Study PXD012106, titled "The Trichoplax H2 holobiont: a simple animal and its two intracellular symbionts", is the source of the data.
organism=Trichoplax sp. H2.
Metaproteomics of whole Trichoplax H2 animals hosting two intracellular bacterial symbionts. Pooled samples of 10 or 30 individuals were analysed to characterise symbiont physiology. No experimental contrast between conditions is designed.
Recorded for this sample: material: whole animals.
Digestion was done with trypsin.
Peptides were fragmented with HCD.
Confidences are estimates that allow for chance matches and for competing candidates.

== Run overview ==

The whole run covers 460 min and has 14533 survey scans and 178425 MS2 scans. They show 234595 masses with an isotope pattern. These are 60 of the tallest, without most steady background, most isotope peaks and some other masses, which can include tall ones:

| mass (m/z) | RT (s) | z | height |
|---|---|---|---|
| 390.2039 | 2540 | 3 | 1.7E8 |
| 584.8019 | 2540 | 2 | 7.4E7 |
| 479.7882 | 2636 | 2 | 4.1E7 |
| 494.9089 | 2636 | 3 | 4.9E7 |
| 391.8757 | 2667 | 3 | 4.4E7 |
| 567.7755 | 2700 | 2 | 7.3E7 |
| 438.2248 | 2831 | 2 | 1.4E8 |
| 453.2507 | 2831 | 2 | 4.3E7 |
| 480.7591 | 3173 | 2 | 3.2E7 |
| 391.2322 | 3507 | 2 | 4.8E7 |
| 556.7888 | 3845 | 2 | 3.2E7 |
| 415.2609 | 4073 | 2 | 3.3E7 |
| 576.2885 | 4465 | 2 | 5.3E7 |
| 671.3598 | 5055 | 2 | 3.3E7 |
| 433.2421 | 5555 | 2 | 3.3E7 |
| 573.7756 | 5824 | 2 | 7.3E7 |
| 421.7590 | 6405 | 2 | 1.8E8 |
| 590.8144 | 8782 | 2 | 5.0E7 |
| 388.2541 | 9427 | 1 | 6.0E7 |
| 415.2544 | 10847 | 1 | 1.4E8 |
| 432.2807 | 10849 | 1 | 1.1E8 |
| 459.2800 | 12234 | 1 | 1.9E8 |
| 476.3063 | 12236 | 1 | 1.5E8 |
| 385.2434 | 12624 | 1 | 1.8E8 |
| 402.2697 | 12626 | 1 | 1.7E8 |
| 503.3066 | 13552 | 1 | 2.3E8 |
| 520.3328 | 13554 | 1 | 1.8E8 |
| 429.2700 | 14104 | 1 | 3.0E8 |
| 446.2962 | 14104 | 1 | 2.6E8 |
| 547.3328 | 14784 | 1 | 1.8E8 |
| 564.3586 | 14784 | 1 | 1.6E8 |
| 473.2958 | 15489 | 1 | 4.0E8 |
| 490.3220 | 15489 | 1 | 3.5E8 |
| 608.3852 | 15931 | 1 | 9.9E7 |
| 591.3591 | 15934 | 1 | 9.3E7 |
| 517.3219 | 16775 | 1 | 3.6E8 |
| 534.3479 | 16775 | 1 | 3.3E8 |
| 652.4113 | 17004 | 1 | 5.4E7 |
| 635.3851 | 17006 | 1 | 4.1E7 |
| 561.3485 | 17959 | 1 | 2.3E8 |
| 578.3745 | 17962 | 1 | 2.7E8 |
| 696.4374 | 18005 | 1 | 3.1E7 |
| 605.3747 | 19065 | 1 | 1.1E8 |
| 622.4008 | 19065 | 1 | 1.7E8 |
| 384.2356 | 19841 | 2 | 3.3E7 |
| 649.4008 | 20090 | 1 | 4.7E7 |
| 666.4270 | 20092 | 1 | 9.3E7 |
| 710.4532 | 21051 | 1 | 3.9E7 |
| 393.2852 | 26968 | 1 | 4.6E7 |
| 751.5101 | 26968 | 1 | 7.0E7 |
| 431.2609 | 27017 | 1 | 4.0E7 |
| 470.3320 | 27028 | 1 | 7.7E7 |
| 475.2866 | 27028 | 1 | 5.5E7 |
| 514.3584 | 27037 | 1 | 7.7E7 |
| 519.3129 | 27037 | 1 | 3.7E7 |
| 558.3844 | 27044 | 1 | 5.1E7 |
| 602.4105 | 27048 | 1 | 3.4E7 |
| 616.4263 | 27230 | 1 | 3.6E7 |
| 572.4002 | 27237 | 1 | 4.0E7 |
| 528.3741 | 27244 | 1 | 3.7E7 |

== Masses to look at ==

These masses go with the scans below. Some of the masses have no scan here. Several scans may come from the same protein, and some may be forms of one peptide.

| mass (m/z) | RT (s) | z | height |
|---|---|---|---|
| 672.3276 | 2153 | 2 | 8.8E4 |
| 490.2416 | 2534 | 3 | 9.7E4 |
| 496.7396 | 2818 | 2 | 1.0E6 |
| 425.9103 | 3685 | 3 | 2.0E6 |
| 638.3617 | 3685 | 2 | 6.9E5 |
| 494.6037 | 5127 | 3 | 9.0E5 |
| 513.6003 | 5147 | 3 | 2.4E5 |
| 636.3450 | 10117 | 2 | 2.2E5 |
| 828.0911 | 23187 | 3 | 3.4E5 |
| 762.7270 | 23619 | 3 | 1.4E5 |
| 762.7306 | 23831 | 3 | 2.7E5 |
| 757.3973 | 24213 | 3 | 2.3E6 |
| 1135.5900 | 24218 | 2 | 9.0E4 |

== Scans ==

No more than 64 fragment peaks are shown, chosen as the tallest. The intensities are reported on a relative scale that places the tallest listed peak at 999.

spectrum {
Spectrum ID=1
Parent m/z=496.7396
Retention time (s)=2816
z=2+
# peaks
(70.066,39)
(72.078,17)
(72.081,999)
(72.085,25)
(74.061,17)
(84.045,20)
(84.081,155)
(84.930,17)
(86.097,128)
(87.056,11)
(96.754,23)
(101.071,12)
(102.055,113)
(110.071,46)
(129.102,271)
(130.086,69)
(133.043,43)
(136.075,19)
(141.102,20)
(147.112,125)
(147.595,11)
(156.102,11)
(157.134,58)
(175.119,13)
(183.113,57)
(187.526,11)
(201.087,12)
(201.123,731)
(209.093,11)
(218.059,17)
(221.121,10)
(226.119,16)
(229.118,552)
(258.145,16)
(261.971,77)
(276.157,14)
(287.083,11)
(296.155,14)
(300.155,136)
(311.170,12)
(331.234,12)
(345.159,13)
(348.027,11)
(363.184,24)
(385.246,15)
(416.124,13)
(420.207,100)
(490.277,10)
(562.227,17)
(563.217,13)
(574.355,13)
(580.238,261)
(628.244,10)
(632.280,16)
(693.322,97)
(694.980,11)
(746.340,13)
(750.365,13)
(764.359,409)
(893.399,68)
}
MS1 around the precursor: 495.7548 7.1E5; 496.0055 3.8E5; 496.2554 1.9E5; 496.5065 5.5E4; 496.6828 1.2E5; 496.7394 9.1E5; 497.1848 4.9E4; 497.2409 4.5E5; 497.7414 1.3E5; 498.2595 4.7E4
First choice: VEAIC[Carbamidomethyl]GSEK - 99%
Interpreted peaks: {"V immonium": 72.081, "E-H2O immonium": 84.045, "K-NH3 immonium": 84.081, "L/I immonium": 86.097, "E immonium": 102.055, "y1-H2O": 129.102, "y1-NH3": 130.086, "C(cam) immonium": 133.043, "y1": 147.112, "int(EA)": 201.087, "a2": 201.123, "int(C[Carbamidomethyl]G)": 218.059, "b2": 229.118, "y2-H2O": 258.145, "y2": 276.157, "b3": 300.155, "int(AIC[Carbamidomethyl])": 345.159, "y3": 363.184, "y4": 420.207, "y5-H2O": 562.227, "y5-NH3": 563.217, "y5": 580.238, "y6": 693.322, "y7": 764.359, "y8": 893.399}

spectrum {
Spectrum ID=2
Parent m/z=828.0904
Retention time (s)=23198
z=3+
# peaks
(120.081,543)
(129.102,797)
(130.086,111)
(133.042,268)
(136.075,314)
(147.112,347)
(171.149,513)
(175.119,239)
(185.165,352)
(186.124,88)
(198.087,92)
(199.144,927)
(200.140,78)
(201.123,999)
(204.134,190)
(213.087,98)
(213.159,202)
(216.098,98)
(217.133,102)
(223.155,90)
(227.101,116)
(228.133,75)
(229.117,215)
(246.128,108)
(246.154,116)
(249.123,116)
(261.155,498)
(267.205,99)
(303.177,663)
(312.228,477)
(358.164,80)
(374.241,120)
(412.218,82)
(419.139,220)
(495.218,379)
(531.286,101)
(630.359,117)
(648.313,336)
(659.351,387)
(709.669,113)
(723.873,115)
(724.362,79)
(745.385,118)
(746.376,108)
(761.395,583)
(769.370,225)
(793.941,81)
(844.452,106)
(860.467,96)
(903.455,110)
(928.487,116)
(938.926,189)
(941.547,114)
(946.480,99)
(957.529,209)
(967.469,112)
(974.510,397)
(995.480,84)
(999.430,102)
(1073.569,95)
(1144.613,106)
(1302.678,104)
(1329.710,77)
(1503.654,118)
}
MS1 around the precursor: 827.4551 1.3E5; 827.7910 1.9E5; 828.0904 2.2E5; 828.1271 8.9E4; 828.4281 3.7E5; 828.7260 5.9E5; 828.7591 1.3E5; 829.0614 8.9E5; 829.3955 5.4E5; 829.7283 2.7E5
First choice: AKLDDPEPSVQSAAVNVIC[Carbamidomethyl]ELAR - 99%
Interpreted peaks: {"C(cam) immonium": 133.042, "y1": 175.119, "b2": 200.140, "y2": 246.154, "y5": 648.313, "b15-NH3^2": 746.376, "y6": 761.395, "b7": 769.370, "y7": 860.467, "y8": 974.510, "y9": 1073.569, "y10": 1144.613, "y12": 1302.678}

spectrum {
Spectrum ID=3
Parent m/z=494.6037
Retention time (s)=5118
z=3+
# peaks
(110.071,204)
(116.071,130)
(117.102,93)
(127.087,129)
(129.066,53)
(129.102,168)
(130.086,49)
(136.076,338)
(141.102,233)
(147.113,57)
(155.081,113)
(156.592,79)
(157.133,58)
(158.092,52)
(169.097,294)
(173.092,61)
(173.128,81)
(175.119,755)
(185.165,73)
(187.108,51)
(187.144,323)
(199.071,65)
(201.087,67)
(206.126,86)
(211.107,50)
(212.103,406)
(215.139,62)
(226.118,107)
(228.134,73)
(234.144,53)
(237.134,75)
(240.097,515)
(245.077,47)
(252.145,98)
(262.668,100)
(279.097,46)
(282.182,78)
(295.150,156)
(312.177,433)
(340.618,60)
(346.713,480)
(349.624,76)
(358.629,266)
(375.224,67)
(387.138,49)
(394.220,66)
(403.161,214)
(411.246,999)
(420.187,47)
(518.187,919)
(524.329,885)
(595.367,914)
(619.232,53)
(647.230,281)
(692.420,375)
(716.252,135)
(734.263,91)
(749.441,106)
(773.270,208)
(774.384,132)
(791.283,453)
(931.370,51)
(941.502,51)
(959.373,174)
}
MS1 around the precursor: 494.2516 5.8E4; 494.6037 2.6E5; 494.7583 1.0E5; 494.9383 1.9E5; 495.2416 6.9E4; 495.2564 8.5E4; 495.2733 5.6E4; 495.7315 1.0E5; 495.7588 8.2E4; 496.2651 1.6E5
First choice: VQEAIDVLDKHSK - 90%
Interpreted peaks: {"H immonium": 110.071, "y1-H2O": 129.102, "y1-NH3": 130.086, "y1": 147.113, "b2-NH3": 211.107, "b2": 228.134, "y2": 234.144, "y8": 941.502}

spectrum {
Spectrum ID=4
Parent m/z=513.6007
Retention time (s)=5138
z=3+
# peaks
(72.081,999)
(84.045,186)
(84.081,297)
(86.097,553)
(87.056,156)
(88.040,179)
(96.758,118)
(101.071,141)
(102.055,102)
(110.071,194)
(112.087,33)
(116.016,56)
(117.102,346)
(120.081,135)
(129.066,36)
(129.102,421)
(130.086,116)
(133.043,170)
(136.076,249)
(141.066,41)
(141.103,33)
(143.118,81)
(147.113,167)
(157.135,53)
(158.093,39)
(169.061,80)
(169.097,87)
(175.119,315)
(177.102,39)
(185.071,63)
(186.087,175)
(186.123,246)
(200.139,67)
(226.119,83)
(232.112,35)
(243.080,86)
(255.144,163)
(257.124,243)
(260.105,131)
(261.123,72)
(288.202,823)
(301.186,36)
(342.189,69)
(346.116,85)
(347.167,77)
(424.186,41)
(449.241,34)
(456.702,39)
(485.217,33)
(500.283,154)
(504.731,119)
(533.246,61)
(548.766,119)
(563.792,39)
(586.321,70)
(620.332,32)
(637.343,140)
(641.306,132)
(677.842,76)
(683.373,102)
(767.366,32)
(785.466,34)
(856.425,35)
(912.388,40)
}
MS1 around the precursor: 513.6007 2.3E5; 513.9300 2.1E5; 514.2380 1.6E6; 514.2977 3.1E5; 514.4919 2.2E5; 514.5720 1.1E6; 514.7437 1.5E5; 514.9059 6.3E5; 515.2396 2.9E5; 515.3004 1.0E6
First choice: KLEQENNPYYIK - 90%
Interpreted peaks: {"E-H2O immonium": 84.045, "K-NH3 immonium": 84.081, "L/I immonium": 86.097, "N immonium": 87.056, "Q immonium": 101.071, "E immonium": 102.055, "y1-H2O": 129.102, "y1-NH3": 130.086, "Y immonium": 136.076, "y1": 147.113, "y5^2": 342.189, "y4": 586.321, "y5": 683.373, "b7": 856.425}

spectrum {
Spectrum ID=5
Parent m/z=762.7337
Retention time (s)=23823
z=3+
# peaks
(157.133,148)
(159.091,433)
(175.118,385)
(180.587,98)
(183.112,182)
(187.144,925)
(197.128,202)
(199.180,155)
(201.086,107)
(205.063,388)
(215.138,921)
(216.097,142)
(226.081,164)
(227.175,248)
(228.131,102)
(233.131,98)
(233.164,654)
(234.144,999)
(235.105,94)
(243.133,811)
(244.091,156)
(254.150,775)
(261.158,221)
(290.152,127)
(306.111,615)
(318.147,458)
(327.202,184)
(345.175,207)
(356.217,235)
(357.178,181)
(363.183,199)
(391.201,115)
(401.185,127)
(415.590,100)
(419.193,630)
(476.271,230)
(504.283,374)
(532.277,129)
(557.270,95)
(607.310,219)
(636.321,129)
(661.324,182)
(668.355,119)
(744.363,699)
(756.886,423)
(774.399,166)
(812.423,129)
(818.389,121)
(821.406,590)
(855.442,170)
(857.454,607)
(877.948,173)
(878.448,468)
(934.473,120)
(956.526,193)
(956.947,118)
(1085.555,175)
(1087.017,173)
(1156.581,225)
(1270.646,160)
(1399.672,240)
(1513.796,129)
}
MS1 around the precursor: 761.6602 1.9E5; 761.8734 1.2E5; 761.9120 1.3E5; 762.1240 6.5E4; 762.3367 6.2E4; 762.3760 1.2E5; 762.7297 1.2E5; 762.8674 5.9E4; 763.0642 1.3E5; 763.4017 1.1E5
First choice: ITGM[Oxidation]LLEIENAEVLHMLESK - 90%
Interpreted peaks: {"a2": 187.144, "b2-H2O": 197.128, "int(LL-CO)": 199.180, "int(AE)": 201.086, "int(GM[Oxidation])": 205.063, "b2": 215.138, "int(EN-CO)": 216.097, "int(EN-H2O)": 226.081, "int(LL)": 227.175, "y2": 234.144, "int(LE)": 243.133, "int(EN)": 244.091, "b3-H2O": 254.150, "int(TGM[Oxidation])": 306.111, "int(GM[Oxidation]L)": 318.147, "y3-H2O": 345.175, "int(LLE)": 356.217, "y3": 363.183, "a4": 391.201, "b4-H2O": 401.185, "b4": 419.193, "y4": 476.271, "a5": 504.283, "b5": 532.277, "y5": 607.310, "y6": 744.363, "y13^2": 756.886, "b7": 774.399, "y14^2": 821.406, "y7": 857.454, "y15^2": 877.948, "y16^2": 934.473, "y8": 956.526, "y9": 1085.555, "y10": 1156.581, "y11": 1270.646, "y12": 1399.672}

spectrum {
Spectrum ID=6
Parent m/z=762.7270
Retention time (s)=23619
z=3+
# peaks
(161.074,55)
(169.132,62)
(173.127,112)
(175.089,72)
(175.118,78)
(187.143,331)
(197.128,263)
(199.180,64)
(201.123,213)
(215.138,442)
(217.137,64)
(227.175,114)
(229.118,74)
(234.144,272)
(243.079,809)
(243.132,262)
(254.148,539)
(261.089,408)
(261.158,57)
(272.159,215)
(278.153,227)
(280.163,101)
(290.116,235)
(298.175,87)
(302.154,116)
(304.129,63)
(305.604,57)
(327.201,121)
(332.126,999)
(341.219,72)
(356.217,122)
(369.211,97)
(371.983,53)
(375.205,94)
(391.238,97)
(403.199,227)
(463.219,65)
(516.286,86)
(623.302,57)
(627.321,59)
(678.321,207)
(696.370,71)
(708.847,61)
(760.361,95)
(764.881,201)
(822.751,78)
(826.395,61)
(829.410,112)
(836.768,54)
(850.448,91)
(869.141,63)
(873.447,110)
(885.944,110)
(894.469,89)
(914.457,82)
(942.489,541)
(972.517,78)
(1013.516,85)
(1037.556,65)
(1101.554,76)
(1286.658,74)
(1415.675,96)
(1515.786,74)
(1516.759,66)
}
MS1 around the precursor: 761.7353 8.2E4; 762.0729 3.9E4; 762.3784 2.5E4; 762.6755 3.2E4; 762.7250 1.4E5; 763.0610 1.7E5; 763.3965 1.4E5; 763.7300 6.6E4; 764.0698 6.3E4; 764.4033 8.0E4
First choice: ITGMLLEIENAEVLHM[Oxidation]LESK - 99%
Interpreted peaks: {"a2": 187.143, "b2-H2O": 197.128, "b2": 215.138, "y2": 234.144, "b3-H2O": 254.148, "b3": 272.159, "int(TGM)": 290.116, "int(GML)": 302.154, "int(LLE)": 356.217, "a4": 375.205, "b4": 403.199, "b5": 516.286, "y5": 623.302, "y6": 760.361, "y13^2": 764.881, "y14^2": 829.410, "y7": 873.447, "y15^2": 885.944, "y16^2": 942.489, "y8": 972.517, "y9-CH4SO": 1037.556, "y9": 1101.554, "y12": 1415.675}

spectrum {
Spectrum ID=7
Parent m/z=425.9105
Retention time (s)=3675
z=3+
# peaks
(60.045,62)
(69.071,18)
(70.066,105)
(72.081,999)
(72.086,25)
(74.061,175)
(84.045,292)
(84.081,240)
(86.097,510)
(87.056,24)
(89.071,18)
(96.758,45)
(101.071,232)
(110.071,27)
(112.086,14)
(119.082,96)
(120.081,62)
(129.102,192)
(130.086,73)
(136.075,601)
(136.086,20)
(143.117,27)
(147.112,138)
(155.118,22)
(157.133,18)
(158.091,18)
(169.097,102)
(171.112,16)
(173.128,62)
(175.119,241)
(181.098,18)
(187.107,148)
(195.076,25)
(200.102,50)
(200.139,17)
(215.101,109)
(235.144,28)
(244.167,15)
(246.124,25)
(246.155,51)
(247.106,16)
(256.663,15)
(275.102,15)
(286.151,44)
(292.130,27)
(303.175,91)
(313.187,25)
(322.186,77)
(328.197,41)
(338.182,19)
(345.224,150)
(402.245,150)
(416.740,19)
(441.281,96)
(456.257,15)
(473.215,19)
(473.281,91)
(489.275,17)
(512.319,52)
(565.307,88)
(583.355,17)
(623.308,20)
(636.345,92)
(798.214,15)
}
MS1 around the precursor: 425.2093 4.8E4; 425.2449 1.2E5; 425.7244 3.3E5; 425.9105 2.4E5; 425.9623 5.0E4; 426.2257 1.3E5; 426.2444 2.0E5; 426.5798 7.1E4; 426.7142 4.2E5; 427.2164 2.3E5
First choice: KAQLAAQYVQR - 99%
Interpreted peaks: {"V immonium": 72.081, "Q-NH3 immonium": 84.045, "K-NH3 immonium": 84.081, "L/I immonium": 86.097, "Q immonium": 101.071, "R-NH3 immonium": 112.086, "Y immonium": 136.075, "y1-NH3": 158.091, "y1": 175.119, "int(AQ)": 200.102, "b2": 200.139, "b5^2": 256.663, "y2-NH3": 286.151, "int(QY)": 292.130, "y2": 303.175, "int(AQL)": 313.187, "b3": 328.197, "y3": 402.245, "b4": 441.281, "b5": 512.319, "y4": 565.307, "b6": 583.355}

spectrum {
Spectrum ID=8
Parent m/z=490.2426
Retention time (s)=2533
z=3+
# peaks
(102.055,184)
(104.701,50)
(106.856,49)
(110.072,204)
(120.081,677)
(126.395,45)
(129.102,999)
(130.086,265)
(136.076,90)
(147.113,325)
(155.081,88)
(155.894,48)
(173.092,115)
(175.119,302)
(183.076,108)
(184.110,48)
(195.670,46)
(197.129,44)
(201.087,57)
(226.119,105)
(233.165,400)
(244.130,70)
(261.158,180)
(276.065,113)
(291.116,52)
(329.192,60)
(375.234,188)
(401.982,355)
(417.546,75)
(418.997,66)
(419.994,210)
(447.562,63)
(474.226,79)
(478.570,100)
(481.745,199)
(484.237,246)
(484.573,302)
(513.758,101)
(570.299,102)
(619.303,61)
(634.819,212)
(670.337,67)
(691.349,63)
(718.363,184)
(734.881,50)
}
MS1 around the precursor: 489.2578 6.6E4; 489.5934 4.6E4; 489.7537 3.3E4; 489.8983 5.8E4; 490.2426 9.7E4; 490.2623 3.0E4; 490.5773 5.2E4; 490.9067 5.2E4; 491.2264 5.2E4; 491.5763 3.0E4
First choice: EAEINRHEDISR - 99%
Interpreted peaks: {"a1": 102.055, "H immonium": 110.072, "a2": 173.092, "y1": 175.119, "b2-H2O": 183.076, "b2": 201.087, "y3": 375.234, "parent-H2O^3": 484.237, "parent-H2O^3 isotope": 484.573, "y8^2": 513.758, "y9^2": 570.299, "y5": 619.303, "y10^2": 634.819, "y11^2": 670.337}

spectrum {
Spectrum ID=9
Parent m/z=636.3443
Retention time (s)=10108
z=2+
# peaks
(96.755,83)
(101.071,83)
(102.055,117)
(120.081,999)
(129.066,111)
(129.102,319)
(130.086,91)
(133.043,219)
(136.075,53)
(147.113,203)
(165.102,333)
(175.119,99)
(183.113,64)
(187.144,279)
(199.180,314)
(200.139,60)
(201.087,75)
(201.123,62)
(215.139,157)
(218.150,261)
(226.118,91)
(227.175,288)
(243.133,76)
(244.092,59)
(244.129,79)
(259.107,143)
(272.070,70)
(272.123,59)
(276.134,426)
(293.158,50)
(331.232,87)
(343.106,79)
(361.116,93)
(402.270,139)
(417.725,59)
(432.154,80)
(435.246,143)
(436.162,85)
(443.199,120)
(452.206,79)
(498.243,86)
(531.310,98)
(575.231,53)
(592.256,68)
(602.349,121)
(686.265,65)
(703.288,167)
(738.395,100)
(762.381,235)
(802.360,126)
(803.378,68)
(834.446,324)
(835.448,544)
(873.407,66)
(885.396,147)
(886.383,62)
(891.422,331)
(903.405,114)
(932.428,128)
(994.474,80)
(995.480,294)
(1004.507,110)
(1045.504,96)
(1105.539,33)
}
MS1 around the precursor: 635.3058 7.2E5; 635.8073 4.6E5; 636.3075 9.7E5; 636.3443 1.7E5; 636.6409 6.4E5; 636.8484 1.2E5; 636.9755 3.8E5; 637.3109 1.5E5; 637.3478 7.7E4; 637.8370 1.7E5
First choice: LLIEDADQNLK - 90%
Interpreted peaks: {"Q immonium": 101.071, "E immonium": 102.055, "y1-H2O": 129.102, "y1-NH3": 130.086, "y1": 147.113, "a2": 199.180, "b2": 227.175, "y7": 803.378, "y8": 932.428, "b9-H2O": 994.474, "b9-NH3": 995.480, "y9": 1045.504}
Looks chimeric with: DKTDDQVTIEC[Carbamidomethyl]AEAIAK (3+, m/z 636.31): y2 218.150, b2 244.129, y3 331.232, y4 402.270, y5 531.310, b5 575.231, y6 602.349, b6 703.288, y7 762.381, b7 802.360, y8 891.422, b8 903.405, y9 1004.507

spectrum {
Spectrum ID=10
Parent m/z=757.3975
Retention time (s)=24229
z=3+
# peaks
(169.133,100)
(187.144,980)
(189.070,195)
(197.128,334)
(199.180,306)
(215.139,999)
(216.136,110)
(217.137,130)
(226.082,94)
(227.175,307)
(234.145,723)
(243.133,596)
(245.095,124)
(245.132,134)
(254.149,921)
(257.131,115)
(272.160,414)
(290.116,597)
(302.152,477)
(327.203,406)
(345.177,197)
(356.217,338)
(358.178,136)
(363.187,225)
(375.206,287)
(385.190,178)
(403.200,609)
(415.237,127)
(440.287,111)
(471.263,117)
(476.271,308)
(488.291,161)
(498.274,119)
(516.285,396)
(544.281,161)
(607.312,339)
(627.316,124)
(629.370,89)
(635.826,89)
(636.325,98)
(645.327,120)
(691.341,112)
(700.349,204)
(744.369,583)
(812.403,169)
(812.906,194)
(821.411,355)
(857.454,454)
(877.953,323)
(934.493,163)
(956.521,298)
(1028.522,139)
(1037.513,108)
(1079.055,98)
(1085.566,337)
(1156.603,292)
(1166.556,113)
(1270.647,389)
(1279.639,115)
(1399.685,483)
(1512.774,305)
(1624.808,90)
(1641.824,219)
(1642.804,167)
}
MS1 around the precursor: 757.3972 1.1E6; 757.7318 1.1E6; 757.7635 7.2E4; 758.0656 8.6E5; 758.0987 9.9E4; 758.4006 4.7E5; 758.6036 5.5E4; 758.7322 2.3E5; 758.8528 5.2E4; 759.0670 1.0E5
Against scan 6, the neutral mass is about 15.99 Da lighter. Shared peaks include scan 6's b2, b3, b4, b5 and y2. Moved by the same mass: that scan's y5 to 607.312, y6 to 744.369, y7 to 857.454, y8 to 956.521, y9 to 1085.566.
First choice: ITGMLLEIENAEVLHMLESK - 99%
Interpreted peaks: {"a2": 187.144, "int(GM)": 189.070, "b2-H2O": 197.128, "int(LL-CO)": 199.180, "b2": 215.139, "y2-H2O": 216.136, "int(ML-CO)": 217.137, "int(LL)": 227.175, "y2": 234.145, "int(LE)": 243.133, "int(ML)": 245.132, "b3-H2O": 254.149, "b3": 272.160, "int(TGM)": 290.116, "int(GML)": 302.152, "y3-H2O": 345.177, "int(LLE)": 356.217, "y3": 363.187, "a4": 375.206, "b4-H2O": 385.190, "b4": 403.200, "int(GMLL)": 415.237, "y4": 476.271, "a5": 488.291, "b5-H2O": 498.274, "b5": 516.285, "y5": 607.312, "y11-NH3^2": 627.316, "b6": 629.370, "y11^2": 635.826, "y11^2 isotope": 636.325, "y12-H2O^2": 691.341, "y12^2": 700.349, "y6": 744.369, "y14-H2O^2": 812.403, "y14-H2O^2 isotope": 812.906, "y14^2": 821.411, "y7": 857.454, "y15^2": 877.953, "y16^2": 934.493, "y8": 956.521, "y18^2": 1028.522, "y19^2": 1079.055, "y9": 1085.566, "y10": 1156.603, "y11": 1270.647, "y12": 1399.685, "y13": 1512.774, "y14": 1641.824}

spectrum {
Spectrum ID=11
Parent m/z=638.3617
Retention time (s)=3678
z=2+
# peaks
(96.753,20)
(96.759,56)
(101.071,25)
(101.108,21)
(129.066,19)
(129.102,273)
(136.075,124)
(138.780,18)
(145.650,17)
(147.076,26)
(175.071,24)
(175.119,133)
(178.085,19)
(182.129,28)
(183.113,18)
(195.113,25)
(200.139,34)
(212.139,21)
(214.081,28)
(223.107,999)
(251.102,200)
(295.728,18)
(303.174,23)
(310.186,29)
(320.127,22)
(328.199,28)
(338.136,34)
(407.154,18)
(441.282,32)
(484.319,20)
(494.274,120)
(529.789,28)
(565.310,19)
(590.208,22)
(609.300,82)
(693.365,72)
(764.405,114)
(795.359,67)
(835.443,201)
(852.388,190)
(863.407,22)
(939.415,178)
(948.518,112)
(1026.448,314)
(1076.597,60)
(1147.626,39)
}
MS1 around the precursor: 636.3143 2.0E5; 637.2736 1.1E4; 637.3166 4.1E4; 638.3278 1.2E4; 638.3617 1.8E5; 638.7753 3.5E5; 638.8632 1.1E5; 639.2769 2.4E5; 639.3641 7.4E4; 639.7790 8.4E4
Same neutral mass as scan 7, in a different charge state and at about the same time. The peaks in common include scan 7's b2, b3, b4, y1, y2 and y4.
First choice: KAQLAAQYVQR - 99%
Interpreted peaks: {"Q immonium": 101.071, "a1": 101.108, "Y immonium": 136.075, "y1": 175.119, "b2-H2O": 182.129, "b2-NH3": 183.113, "b2": 200.139, "y2": 303.174, "b3-H2O": 310.186, "b3": 328.199, "b4": 441.282, "y4": 565.310, "y5": 693.365, "y6": 764.405, "y7": 835.443, "y8": 948.518, "y9": 1076.597, "y10": 1147.626}
Looks chimeric with: SYSSGGEDGYVR (2+, m/z 638.78): b2 251.102, b3 338.136, y4 494.274, y5 609.300, y7 795.359, y8 852.388, y9 939.415, y10 1026.448

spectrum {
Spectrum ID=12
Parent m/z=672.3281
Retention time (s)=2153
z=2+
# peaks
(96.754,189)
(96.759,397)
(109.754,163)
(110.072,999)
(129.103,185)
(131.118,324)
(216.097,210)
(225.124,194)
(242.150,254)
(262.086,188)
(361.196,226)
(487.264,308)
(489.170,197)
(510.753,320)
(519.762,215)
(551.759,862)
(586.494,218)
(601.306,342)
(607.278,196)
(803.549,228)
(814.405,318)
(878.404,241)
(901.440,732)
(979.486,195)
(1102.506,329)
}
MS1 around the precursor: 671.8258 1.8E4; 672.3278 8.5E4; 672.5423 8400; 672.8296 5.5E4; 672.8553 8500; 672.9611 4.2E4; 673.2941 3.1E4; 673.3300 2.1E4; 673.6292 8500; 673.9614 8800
First choice: SQGQQNVNPSQR picked at isotope +1 - 85%
Interpreted peaks: {"b2": 216.097, "y4": 487.264, "y5": 601.306, "y7": 814.405}

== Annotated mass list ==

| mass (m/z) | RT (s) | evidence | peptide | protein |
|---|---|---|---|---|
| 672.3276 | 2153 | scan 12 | SQGQQNVNPSQR picked at isotope +1 | Polyadenylate-binding protein (B3S125) |
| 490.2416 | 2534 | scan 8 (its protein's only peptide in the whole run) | EAEINRHEDISR | Coiled-coil domain-containing protein 14 (B3RRZ4) (rests on one peptide) |
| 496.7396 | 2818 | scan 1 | VEAIC[Carbamidomethyl]GSEK | Polyadenylate-binding protein (B3S125) |
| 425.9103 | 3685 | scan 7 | KAQLAAQYVQR | Polyadenylate-binding protein (B3S125) |
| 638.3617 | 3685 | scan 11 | KAQLAAQYVQR | Polyadenylate-binding protein (B3S125) |
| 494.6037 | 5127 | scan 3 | VQEAIDVLDKHSK | Polyadenylate-binding protein (B3S125) |
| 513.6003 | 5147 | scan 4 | KLEQENNPYYIK | AP-3 complex subunit delta (B3S667) |
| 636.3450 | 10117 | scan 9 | LLIEDADQNLK | AP-3 complex subunit delta (B3S667) |
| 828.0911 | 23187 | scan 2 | AKLDDPEPSVQSAAVNVIC[Carbamidomethyl]ELAR | AP-3 complex subunit delta (B3S667) |
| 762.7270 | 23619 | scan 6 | ITGMLLEIENAEVLHM[Oxidation]LESK | Polyadenylate-binding protein (B3S125) |
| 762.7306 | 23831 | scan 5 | ITGM[Oxidation]LLEIENAEVLHMLESK | Polyadenylate-binding protein (B3S125) |
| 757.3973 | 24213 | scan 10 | ITGMLLEIENAEVLHMLESK | Polyadenylate-binding protein (B3S125) |
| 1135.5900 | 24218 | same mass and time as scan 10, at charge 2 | ITGMLLEIENAEVLHMLESK | Polyadenylate-binding protein (B3S125) |

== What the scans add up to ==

- Scans 1, 3, 5, 6, 7, 10, 11 and 12: 5 peptides of Polyadenylate-binding protein (TRIADDRAFT_27786, B3S125, Trichoplax adhaerens). These scans cover residues 385-395, 483-494, 567-575, 579-598 and 605-617 of its 622 residues.
- Scans 2, 4 and 9: 3 peptides of AP-3 complex subunit delta (TRIADDRAFT_29995, B3S667, Trichoplax adhaerens). These scans cover residues 179-201, 298-308 and 663-674 of its 712 residues.